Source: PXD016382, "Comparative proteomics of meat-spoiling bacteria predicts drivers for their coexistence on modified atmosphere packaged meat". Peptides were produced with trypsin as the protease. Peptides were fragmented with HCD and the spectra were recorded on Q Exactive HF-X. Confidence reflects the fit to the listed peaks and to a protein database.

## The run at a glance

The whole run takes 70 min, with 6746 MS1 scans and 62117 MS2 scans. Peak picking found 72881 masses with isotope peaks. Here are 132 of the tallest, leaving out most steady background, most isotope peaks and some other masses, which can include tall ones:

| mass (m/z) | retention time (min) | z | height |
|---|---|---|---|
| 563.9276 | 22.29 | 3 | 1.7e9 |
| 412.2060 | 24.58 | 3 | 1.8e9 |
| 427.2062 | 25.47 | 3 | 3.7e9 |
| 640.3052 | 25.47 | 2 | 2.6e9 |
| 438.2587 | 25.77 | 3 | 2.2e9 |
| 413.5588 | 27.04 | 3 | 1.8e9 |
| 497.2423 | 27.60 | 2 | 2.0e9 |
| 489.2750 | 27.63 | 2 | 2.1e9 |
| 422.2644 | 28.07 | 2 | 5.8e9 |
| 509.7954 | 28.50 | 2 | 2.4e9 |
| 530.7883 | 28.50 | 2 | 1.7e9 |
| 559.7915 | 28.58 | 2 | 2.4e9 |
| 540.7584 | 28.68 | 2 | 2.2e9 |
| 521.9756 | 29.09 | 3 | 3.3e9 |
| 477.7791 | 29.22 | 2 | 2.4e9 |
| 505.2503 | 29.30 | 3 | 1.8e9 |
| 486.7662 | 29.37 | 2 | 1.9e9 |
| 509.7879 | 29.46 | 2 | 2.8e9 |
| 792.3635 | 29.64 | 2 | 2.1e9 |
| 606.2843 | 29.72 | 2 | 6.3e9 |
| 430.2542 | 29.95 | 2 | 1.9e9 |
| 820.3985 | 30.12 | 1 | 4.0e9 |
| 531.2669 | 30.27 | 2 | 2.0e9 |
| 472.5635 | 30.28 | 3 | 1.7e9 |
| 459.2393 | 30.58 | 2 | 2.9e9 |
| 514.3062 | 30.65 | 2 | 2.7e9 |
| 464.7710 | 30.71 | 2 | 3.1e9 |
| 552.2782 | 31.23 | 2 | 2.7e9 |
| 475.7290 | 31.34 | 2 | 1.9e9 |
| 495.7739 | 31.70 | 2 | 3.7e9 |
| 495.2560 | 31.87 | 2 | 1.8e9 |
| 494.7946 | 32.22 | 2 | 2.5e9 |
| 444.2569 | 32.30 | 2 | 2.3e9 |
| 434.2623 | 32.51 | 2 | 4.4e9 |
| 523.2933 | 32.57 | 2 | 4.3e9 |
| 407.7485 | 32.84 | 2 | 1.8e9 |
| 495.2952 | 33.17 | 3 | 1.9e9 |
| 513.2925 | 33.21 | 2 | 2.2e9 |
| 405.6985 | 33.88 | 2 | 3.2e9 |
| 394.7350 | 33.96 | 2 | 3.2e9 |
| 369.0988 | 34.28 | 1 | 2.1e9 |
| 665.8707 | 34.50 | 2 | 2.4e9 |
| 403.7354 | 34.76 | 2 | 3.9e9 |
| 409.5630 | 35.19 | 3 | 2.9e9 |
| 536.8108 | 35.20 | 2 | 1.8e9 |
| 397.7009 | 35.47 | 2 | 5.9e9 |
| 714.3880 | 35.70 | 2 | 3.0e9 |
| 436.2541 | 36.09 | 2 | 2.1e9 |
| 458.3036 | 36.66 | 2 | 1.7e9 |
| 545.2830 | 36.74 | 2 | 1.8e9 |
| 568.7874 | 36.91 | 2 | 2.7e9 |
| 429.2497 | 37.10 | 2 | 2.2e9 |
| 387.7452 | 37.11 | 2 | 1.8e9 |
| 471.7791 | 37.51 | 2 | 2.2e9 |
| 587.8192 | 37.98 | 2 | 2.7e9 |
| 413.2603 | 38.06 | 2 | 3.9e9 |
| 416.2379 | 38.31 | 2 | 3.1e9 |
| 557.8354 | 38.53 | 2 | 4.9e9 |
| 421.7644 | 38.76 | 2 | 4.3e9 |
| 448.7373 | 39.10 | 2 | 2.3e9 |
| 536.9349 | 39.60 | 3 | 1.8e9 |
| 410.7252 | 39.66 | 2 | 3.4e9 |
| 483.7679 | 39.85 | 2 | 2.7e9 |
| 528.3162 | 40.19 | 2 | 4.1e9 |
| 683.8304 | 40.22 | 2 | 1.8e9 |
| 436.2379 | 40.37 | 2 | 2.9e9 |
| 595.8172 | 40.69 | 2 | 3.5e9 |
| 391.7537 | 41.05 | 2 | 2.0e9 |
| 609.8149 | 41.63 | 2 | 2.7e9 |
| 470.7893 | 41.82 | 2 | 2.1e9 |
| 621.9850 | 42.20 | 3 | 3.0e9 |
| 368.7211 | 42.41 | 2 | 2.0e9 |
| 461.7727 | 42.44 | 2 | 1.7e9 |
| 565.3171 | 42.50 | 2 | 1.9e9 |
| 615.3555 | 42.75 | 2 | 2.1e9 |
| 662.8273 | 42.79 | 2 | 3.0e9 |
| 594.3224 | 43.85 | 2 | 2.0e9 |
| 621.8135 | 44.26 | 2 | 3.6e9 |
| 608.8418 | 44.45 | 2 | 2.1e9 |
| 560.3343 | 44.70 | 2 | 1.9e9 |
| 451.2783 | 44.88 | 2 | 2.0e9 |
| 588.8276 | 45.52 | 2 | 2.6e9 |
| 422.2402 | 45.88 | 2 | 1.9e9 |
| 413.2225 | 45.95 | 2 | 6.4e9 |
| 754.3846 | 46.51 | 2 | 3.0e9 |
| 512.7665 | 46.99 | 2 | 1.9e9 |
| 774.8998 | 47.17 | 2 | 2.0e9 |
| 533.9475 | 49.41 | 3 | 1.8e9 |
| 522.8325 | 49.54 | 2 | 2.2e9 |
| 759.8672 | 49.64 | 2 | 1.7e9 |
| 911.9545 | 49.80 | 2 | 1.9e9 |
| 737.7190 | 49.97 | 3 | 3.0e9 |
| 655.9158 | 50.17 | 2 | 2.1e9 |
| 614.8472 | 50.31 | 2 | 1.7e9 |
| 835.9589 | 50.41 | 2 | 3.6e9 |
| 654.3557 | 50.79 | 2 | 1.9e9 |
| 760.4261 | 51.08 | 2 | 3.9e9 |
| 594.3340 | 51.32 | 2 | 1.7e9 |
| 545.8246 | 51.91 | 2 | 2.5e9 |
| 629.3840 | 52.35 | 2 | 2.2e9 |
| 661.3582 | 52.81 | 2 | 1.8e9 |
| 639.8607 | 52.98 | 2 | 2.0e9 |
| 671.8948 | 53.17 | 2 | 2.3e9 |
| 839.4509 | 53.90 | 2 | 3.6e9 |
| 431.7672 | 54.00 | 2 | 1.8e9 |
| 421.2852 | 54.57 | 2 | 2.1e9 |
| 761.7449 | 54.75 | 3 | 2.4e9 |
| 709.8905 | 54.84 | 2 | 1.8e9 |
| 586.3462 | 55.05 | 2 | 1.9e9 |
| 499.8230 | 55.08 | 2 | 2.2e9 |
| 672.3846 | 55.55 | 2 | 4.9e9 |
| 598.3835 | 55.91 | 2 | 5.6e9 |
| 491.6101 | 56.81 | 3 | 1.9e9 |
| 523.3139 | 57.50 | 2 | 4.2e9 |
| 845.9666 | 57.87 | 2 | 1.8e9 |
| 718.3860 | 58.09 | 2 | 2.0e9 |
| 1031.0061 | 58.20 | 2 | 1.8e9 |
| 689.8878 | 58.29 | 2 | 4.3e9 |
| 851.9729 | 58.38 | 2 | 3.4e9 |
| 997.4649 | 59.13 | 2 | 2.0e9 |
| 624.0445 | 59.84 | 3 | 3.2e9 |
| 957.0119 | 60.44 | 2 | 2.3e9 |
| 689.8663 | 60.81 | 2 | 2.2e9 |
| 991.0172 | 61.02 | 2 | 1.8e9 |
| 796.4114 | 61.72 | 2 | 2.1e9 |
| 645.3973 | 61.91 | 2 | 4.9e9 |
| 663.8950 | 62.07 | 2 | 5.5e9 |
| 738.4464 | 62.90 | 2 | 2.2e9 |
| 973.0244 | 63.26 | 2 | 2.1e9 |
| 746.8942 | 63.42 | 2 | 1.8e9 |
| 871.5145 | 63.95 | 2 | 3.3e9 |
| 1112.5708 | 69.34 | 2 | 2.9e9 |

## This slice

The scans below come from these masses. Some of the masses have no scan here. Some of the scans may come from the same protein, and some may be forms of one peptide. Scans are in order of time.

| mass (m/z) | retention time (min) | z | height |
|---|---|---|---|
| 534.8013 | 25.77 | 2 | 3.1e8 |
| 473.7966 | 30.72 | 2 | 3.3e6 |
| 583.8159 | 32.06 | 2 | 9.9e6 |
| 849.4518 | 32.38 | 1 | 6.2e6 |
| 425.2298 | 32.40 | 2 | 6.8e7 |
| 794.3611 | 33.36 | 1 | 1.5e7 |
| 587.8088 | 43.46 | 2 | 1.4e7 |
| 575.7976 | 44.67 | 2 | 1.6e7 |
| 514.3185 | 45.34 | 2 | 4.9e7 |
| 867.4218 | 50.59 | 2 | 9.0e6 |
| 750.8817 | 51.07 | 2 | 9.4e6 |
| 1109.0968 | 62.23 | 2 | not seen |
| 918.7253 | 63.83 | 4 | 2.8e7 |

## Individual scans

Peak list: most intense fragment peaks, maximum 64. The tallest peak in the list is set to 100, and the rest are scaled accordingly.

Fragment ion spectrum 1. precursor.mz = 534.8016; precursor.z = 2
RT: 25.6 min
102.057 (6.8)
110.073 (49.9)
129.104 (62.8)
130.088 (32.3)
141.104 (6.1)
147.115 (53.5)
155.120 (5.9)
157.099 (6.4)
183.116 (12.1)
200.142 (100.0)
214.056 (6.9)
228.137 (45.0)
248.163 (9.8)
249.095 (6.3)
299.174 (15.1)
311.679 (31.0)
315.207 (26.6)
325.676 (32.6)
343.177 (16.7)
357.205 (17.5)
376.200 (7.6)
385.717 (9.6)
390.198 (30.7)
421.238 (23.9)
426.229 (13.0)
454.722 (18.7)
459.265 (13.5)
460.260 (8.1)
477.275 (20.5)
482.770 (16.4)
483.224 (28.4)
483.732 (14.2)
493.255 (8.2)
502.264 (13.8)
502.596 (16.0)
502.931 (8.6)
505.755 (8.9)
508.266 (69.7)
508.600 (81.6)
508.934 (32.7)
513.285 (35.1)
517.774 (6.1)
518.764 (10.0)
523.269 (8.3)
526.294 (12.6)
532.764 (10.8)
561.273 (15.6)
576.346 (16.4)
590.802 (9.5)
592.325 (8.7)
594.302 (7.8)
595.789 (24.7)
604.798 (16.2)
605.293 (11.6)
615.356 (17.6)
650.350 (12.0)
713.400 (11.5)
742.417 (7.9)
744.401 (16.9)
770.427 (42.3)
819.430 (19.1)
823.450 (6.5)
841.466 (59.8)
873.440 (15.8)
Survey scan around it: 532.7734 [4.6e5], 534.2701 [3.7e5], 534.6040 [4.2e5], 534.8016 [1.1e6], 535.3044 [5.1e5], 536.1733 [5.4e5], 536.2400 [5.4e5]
Call: NLAGHVTGATK - 99%
Source protein: DUF948 domain-containing protein (CKN69_12845, A0A2R8A2C8)
Ion assignments: 200.142 is a2; 129.104 is y1-H2O; 841.466 is y9; 147.115 is y1; 110.073 is immonium H; 228.137 is b2; 770.427 is y8; 130.088 is y1-NH3; 421.238 is y9^2; 477.275 is y5; 357.205 is y7^2; 576.346 is y6; 299.174 is b3; 459.265 is y5-H2O; 526.294 is parent-NH3^2; 713.400 is y7; 248.163 is y2; 385.717 is y8^2; 592.325 is b6; 493.255 is b5; 823.450 is y9-H2O

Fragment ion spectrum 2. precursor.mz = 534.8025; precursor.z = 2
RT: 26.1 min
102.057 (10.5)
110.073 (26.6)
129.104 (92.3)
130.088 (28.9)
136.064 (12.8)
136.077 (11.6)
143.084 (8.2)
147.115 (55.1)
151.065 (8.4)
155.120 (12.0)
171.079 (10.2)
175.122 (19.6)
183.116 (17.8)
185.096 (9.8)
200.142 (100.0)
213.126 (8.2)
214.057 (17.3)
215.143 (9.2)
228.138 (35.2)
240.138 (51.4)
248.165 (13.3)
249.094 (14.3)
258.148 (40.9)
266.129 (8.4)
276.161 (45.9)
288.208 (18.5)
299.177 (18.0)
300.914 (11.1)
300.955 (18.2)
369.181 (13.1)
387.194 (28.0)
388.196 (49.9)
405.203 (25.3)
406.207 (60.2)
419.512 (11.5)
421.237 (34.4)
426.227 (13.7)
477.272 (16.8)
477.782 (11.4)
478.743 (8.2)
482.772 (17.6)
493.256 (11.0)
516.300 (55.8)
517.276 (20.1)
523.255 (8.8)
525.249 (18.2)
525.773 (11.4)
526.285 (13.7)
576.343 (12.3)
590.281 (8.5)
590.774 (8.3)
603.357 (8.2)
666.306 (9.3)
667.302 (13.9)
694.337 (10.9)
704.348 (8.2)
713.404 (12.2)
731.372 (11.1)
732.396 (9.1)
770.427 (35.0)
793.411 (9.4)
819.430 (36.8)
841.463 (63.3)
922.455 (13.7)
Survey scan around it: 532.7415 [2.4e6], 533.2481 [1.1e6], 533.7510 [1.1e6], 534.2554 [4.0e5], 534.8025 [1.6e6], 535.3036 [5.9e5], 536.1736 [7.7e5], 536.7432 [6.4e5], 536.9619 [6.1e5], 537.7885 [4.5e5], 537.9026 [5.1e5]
The same precursor as scan 1 and at about the same time. Recurring here: scan 1's y1, y2, y5, y6, y7, y8, y9 and y9^2.
Call: NLAGHVTGATK - 99%
Source protein: DUF948 domain-containing protein (CKN69_12845, A0A2R8A2C8)
Ion assignments: 200.142 is a2; 129.104 is y1-H2O; 841.463 is y9; 147.115 is y1; 240.138 is int. VTG-H2O; 258.148 is int. VTG; 228.138 is b2; 770.427 is y8; 421.237 is y9^2; 130.088 is y1-NH3; 110.073 is immonium H; 299.177 is b3; 477.272 is y5; 526.285 is parent-NH3^2; 248.165 is y2; 576.343 is y6; 713.404 is y7; 477.782 is y10^2; 493.256 is b5; 732.396 is b8-H2O; 266.129 is int. AGH

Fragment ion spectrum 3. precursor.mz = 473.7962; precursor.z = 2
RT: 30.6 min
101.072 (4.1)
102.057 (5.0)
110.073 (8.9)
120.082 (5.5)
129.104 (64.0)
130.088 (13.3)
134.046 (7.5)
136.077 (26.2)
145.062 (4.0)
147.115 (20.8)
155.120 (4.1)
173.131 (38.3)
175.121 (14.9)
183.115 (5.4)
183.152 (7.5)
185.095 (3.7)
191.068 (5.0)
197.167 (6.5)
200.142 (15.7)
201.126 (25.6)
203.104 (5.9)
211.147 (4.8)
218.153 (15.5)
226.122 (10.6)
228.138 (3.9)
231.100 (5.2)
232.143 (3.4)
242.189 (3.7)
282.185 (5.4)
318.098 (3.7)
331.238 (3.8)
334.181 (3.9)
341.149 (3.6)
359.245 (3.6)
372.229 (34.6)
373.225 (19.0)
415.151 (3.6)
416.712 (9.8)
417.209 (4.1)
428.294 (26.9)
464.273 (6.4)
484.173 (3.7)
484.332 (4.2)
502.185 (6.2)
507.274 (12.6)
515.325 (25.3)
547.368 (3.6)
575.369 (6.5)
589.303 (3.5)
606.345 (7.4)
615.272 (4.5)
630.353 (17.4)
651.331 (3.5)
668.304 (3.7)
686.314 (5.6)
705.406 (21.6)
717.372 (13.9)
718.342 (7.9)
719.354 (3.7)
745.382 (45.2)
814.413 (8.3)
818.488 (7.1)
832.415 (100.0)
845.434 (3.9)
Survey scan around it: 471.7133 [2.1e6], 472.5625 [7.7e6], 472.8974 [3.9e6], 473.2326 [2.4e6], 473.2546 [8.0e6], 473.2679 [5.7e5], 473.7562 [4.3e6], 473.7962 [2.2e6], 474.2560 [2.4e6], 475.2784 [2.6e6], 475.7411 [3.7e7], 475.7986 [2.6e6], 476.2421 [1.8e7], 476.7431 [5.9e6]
Call: KIGYIPQK - 95%
Source protein: ABC transporter ATP-binding protein (CKN69_11300, A0A2R8A107)
Ion assignments: 129.104 is y1-H2O; 372.229 is y3; 136.077 is immonium Y; 705.406 is y6; 147.115 is y1; 130.088 is y1-NH3; 818.488 is y7; 282.185 is b3-NH3; 101.072 is immonium Q; 242.189 is b2

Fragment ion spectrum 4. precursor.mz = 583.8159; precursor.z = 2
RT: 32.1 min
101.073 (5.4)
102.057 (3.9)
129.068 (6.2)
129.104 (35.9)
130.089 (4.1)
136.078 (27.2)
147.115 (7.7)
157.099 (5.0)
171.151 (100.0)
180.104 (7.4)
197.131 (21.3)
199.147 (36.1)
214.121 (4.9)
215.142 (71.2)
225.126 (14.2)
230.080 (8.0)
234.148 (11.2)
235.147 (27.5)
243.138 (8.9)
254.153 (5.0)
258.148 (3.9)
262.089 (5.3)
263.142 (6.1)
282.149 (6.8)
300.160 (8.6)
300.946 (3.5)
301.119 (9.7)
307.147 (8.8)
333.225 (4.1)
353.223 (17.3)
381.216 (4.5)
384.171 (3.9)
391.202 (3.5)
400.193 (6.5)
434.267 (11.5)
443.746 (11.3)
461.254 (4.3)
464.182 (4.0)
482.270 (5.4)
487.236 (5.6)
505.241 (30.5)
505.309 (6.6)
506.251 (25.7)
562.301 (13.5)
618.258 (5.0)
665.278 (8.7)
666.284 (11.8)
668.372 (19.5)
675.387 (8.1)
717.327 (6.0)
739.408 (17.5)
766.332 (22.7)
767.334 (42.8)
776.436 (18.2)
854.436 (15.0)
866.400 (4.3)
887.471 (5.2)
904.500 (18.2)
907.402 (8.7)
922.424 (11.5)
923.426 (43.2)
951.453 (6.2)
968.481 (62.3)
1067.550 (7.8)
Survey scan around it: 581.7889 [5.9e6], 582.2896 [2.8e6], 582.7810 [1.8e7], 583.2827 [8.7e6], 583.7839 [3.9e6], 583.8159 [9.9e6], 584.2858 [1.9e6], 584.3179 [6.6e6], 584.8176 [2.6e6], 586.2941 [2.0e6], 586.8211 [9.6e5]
Call: VVNDAYATVSK - 99%
Source protein: ABC transporter ATP-binding protein (CKN69_11300, A0A2R8A107)
Ion assignments: 171.151 is a2; 968.481 is y9; 199.147 is b2; 129.104 is y1-H2O; 136.078 is immonium Y; 668.372 is y6; 739.408 is y7; 854.436 is y8; 434.267 is y4; 234.148 is y2; 301.119 is int. NDA; 1067.550 is y10; 147.115 is y1; 505.309 is y5; 951.453 is y9-NH3; 130.089 is y1-NH3; 464.182 is int. NDAY
Probable co-eluting peptide: YVQTLTQTGR, 2+, precursor 583.82. Ions: 263.142 is b2; 391.202 is b3; 461.254 is y4; 562.301 is y5; 675.387 is y6; 776.436 is y7; 904.500 is y8

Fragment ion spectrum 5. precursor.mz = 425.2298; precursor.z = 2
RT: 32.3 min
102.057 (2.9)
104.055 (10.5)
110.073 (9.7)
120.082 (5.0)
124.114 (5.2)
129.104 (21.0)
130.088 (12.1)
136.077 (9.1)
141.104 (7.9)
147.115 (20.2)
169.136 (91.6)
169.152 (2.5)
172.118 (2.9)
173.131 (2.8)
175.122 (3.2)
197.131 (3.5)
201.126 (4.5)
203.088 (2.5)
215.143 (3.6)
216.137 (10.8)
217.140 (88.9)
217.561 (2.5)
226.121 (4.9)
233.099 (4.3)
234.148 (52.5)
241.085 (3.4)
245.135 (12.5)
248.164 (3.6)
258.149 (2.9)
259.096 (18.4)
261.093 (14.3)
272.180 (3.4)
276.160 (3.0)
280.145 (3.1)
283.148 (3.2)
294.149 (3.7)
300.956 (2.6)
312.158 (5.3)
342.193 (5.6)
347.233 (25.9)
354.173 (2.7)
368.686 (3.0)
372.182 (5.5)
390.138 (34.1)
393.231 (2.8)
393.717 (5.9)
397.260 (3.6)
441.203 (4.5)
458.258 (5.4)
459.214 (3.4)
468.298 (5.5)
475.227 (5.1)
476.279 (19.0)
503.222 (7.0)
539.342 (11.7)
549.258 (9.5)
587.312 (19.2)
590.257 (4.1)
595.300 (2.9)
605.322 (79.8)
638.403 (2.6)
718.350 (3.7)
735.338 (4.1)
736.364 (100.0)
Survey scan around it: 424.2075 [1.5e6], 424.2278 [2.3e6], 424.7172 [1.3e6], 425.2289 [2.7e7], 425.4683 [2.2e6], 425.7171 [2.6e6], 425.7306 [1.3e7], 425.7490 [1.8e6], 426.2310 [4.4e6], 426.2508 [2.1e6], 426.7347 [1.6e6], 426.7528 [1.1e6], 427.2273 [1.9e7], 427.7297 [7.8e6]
Call: IMEEISK - 99%
Source protein: DUF948 domain-containing protein (CKN69_12845, A0A2R8A2C8)
Ion assignments: 736.364 is y6; 217.140 is a2; 605.322 is y5; 234.148 is y2; 390.138 is int. MEE; 347.233 is y3; 129.104 is y1-H2O; 147.115 is y1; 587.312 is y5-H2O; 476.279 is y4; 259.096 is int. EE; 261.093 is int. ME; 245.135 is b2; 130.088 is y1-NH3; 216.137 is y2-H2O; 104.055 is immonium M; 503.222 is b4; 372.182 is int. EEI; 475.227 is a4; 201.126 is int. IS; 233.099 is int. ME-CO; 718.350 is y6-H2O; 241.085 is int. EE-H2O; 459.214 is int. EEIS; 368.686 is y6^2; 102.057 is immonium E; 173.131 is int. IS-CO; 354.173 is int. EEI-H2O

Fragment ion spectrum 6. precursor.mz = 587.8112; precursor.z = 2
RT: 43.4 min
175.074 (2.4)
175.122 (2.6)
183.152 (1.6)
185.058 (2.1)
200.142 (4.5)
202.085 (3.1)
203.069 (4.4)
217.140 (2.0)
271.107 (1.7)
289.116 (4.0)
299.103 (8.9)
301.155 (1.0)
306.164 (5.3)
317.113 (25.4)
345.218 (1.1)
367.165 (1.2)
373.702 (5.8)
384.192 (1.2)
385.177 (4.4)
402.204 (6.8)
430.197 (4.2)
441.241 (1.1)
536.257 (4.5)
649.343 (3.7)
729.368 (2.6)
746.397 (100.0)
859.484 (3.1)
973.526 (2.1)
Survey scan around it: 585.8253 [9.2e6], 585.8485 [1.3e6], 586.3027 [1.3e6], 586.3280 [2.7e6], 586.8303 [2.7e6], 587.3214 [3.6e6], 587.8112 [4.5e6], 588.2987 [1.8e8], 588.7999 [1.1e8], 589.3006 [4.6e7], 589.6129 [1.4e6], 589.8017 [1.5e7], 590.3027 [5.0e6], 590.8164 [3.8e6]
Call: no confident match

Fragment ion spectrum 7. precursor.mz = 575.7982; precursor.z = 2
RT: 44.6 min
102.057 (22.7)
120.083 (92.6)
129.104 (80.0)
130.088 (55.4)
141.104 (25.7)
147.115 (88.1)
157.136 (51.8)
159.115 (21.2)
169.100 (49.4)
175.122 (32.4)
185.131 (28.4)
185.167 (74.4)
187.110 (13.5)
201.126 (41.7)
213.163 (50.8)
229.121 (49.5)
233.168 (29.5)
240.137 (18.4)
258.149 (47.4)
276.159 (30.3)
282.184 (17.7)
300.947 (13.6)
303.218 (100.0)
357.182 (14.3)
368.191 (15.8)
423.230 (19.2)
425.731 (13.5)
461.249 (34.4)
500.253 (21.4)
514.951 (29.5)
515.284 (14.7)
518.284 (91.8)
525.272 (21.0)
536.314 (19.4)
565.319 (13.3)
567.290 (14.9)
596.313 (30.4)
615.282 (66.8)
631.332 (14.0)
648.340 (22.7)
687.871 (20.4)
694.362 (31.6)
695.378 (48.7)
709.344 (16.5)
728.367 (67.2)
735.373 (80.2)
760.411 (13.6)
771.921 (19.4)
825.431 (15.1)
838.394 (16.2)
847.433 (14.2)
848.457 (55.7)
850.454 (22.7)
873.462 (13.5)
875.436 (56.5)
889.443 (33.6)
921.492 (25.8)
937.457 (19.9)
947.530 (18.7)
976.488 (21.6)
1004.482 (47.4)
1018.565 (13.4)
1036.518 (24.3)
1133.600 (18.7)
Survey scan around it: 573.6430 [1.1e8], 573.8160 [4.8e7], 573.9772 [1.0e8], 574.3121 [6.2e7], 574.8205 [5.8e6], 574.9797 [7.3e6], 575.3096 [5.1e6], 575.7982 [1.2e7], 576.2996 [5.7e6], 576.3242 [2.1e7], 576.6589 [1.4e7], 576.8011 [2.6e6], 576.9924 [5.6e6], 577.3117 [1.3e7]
Call: DIRDDIFEK - 65%; or DIRDDLFEK - 30%
These differ only by I and L, which have the same mass.
Source protein: ABC transporter ATP-binding protein (CKN69_11300, A0A2R8A107)
Ion assignments for the first candidate: 120.083 is immonium F; 518.284 is y8^2; 147.115 is y1; 129.104 is y1-H2O; 728.367 is b6; 615.282 is b5; 875.436 is b7; 130.088 is y1-NH3; 229.121 is b2; 258.149 is y2-H2O; 1004.482 is b8; 201.126 is a2; 276.159 is y2; 102.057 is immonium E; 976.488 is a8; 500.253 is b4; 536.314 is y4; 423.230 is y3; 567.290 is parent-NH3^2

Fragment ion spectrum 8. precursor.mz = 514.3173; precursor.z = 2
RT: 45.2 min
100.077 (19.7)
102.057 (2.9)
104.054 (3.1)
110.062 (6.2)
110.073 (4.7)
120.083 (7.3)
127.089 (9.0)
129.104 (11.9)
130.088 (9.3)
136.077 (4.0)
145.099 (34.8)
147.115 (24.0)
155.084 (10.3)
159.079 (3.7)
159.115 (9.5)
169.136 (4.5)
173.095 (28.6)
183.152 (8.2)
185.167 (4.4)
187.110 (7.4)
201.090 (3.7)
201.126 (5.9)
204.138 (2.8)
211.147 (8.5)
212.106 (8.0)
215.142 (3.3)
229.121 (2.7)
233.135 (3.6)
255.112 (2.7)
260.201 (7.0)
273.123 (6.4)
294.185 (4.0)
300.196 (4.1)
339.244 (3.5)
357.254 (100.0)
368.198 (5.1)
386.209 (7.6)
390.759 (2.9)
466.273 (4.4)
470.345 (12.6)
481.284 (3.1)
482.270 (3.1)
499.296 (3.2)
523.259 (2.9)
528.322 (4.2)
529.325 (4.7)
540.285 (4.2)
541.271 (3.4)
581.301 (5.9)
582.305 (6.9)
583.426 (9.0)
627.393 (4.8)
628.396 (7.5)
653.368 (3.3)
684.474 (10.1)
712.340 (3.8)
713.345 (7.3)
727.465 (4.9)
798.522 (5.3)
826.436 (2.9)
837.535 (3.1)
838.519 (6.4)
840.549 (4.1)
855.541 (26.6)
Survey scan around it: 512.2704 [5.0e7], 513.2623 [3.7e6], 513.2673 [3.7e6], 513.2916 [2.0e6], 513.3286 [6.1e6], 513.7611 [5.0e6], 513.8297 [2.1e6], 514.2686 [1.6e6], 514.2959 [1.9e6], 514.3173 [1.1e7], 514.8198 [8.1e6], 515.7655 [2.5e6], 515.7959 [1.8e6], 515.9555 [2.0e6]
Call: ATGNTLIPLK - 99%
Source protein: SsrA-binding protein (smpB, A0A2R7ZY78)
Ion assignments: 357.254 is y3; 145.099 is a2; 173.095 is b2; 855.541 is y8; 147.115 is y1; 470.345 is y4; 129.104 is y1-H2O; 155.084 is b2-H2O; 684.474 is y6; 130.088 is y1-NH3; 583.426 is y5; 211.147 is int. IP; 183.152 is int. IP-CO; 212.106 is b3-H2O; 386.209 is int. GNTL; 260.201 is y2; 838.519 is y8-NH3; 273.123 is int. TGN; 798.522 is y7; 540.285 is b6-H2O; 159.079 is int. TG; 339.244 is y3-H2O; 541.271 is b6-NH3; 653.368 is b7-H2O; 215.142 is int. TL; 837.535 is y8-H2O; 390.759 is y7-H2O^2; 255.112 is int. TGN-H2O

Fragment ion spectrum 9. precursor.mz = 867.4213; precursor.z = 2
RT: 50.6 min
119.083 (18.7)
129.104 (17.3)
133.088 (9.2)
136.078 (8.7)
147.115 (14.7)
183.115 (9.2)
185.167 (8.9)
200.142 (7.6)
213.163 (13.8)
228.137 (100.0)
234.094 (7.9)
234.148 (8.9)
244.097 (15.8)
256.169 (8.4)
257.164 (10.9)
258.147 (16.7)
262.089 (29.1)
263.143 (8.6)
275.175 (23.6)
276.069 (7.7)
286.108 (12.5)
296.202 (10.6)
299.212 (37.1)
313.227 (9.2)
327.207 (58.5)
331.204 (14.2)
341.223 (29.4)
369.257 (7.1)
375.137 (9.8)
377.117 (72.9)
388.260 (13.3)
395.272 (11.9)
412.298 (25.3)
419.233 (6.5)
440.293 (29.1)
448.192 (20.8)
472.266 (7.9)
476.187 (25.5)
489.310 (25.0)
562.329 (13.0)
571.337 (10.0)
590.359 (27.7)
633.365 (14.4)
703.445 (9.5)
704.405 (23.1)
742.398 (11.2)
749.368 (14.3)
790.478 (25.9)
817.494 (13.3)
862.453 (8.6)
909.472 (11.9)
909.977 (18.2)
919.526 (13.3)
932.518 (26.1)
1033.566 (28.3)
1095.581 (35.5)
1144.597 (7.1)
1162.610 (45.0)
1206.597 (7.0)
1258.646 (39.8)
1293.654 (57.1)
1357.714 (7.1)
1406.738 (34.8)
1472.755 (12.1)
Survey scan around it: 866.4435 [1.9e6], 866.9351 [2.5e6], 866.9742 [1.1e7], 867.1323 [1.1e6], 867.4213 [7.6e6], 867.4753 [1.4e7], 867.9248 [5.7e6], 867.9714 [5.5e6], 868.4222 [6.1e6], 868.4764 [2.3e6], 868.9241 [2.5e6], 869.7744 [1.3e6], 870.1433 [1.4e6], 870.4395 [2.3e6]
Call: TC(cam)DVYYDIAASQLSK - 99%
Source protein: ABC transporter ATP-binding protein (CKN69_11300, A0A2R8A107)
Ion assignments: 377.117 is b3; 1258.646 is y11; 1095.581 is y10; 262.089 is b2; 932.518 is y9; 476.187 is b4; 704.405 is y7; 448.192 is a4; 129.104 is y1-H2O; 147.115 is y1; 633.365 is y6; 817.494 is y8; 562.329 is y5; 1472.755 is y13; 375.137 is int. C(cam)DV; 234.148 is y2; 136.078 is immonium Y; 256.169 is int. IAA; 234.094 is a2; 1357.714 is y12

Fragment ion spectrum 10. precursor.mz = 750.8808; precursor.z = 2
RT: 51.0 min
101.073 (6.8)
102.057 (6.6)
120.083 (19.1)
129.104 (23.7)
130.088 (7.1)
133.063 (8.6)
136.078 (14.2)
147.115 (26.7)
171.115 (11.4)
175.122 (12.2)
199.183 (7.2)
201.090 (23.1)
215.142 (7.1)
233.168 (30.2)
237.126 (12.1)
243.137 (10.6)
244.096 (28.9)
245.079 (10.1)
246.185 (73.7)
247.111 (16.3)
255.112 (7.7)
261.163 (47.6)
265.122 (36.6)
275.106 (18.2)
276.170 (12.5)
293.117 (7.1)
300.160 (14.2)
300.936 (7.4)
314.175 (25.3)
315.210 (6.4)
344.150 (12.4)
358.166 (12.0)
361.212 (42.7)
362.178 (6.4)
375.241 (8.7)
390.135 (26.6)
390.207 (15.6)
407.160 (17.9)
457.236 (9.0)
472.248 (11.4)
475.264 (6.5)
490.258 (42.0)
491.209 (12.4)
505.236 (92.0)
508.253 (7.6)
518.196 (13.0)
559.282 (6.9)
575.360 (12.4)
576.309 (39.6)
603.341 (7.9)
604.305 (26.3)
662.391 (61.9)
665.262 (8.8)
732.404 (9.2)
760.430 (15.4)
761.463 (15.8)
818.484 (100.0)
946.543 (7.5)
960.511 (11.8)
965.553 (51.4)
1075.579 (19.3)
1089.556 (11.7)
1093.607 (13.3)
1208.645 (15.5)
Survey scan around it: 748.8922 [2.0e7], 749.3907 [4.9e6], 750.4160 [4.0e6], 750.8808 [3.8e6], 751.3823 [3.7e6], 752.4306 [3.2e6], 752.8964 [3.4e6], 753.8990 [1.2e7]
Call: EYDQFGVSSLVTR - 99%
Source protein: ABC transporter ATP-binding protein (CKN69_11300, A0A2R8A107)
Ion assignments: 818.484 is y8; 662.391 is y6; 965.553 is y9; 265.122 is a2; 390.135 is b3-H2O; 120.083 is immonium F; 275.106 is b2-H2O; 407.160 is int. YDQ; 761.463 is y7; 1208.645 is y11; 136.078 is immonium Y; 1093.607 is y10; 518.196 is b4-H2O; 276.170 is y2; 575.360 is y5; 175.122 is y1; 665.262 is b5-H2O; 375.241 is y3; 293.117 is b2; 101.073 is immonium Q; 102.057 is a1

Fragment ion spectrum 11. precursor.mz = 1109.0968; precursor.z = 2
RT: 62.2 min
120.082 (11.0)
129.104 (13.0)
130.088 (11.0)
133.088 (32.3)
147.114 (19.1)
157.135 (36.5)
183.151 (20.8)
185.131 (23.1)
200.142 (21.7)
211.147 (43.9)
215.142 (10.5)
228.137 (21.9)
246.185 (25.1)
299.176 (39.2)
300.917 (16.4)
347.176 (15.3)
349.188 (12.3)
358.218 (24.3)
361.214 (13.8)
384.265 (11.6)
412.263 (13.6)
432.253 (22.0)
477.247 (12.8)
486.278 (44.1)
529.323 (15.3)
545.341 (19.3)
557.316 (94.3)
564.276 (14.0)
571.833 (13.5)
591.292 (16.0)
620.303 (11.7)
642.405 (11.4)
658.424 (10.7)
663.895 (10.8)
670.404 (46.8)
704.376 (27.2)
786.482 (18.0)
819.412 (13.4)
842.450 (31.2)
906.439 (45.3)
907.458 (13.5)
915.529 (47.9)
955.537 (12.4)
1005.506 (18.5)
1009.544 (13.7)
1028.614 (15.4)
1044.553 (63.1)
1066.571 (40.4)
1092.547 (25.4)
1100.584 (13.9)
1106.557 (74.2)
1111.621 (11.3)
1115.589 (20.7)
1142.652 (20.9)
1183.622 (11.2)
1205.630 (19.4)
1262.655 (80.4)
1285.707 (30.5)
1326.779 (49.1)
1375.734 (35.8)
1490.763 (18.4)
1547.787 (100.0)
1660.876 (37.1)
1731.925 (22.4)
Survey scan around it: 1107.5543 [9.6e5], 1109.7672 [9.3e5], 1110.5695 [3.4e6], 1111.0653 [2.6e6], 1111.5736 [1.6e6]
Call: PLFQAIGDLGVTVSDLNQSSR - 99%
Source protein: DUF948 domain-containing protein (CKN69_12845, A0A2R8A2C8)
Ion assignments: 1547.787 is y15; 557.316 is b5; 1262.655 is y12; 1106.557 is y10; 670.404 is b6; 906.439 is y8; 486.278 is b4; 211.147 is b2; 1660.876 is y16; 157.135 is int. AI-CO; 1375.734 is y13; 842.450 is b8; 704.376 is y6; 358.218 is b3; 185.131 is int. AI; 1731.925 is y17; 228.137 is int. LN; 200.142 is int. LN-CO; 183.151 is a2; 1205.630 is y11; 1005.506 is y9; 1490.763 is y14; 591.292 is y5; 529.323 is a5; 347.176 is int. FQA; 1100.584 is parent-NH3^2; 819.412 is y7; 477.247 is y4; 955.537 is b9; 349.188 is y3; 642.405 is a6; 1111.621 is b11; 120.082 is immonium F

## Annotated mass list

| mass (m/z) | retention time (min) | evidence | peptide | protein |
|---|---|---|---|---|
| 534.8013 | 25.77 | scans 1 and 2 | NLAGHVTGATK | DUF948 domain-containing protein (A0A2R8A2C8) |
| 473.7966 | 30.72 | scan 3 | KIGYIPQK | ABC transporter ATP-binding protein (A0A2R8A107) |
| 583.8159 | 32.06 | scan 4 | VVNDAYATVSK | ABC transporter ATP-binding protein (A0A2R8A107) |
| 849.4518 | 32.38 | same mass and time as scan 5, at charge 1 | IMEEISK | DUF948 domain-containing protein (A0A2R8A2C8) |
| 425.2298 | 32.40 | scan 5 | IMEEISK | DUF948 domain-containing protein (A0A2R8A2C8) |
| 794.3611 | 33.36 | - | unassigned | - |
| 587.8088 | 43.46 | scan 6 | unassigned | - |
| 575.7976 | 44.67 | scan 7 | DIRDDIFEK (I or L uncertain) | ABC transporter ATP-binding protein (A0A2R8A107) |
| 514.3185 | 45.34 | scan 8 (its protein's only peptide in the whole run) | ATGNTLIPLK | smpB (rests on one peptide) |
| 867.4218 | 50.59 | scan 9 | TC(cam)DVYYDIAASQLSK | ABC transporter ATP-binding protein (A0A2R8A107) |
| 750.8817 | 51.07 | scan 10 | EYDQFGVSSLVTR | ABC transporter ATP-binding protein (A0A2R8A107) |
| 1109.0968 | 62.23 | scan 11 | PLFQAIGDLGVTVSDLNQSSR | DUF948 domain-containing protein (A0A2R8A2C8) |
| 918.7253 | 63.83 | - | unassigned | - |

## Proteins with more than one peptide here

- Scans 1, 2, 5 and 11: 3 peptides of DUF948 domain-containing protein (CKN69_12845, A0A2R8A2C8). These scans cover residues 32-38 and 84-115 of its 147 residues.
- Scans 3, 4, 7, 9 and 10: 5 peptides of ABC transporter ATP-binding protein (CKN69_11300, A0A2R8A107). These scans cover residues 87-95, 103-115, 220-230, 409-416 and 558-572 of its 576 residues.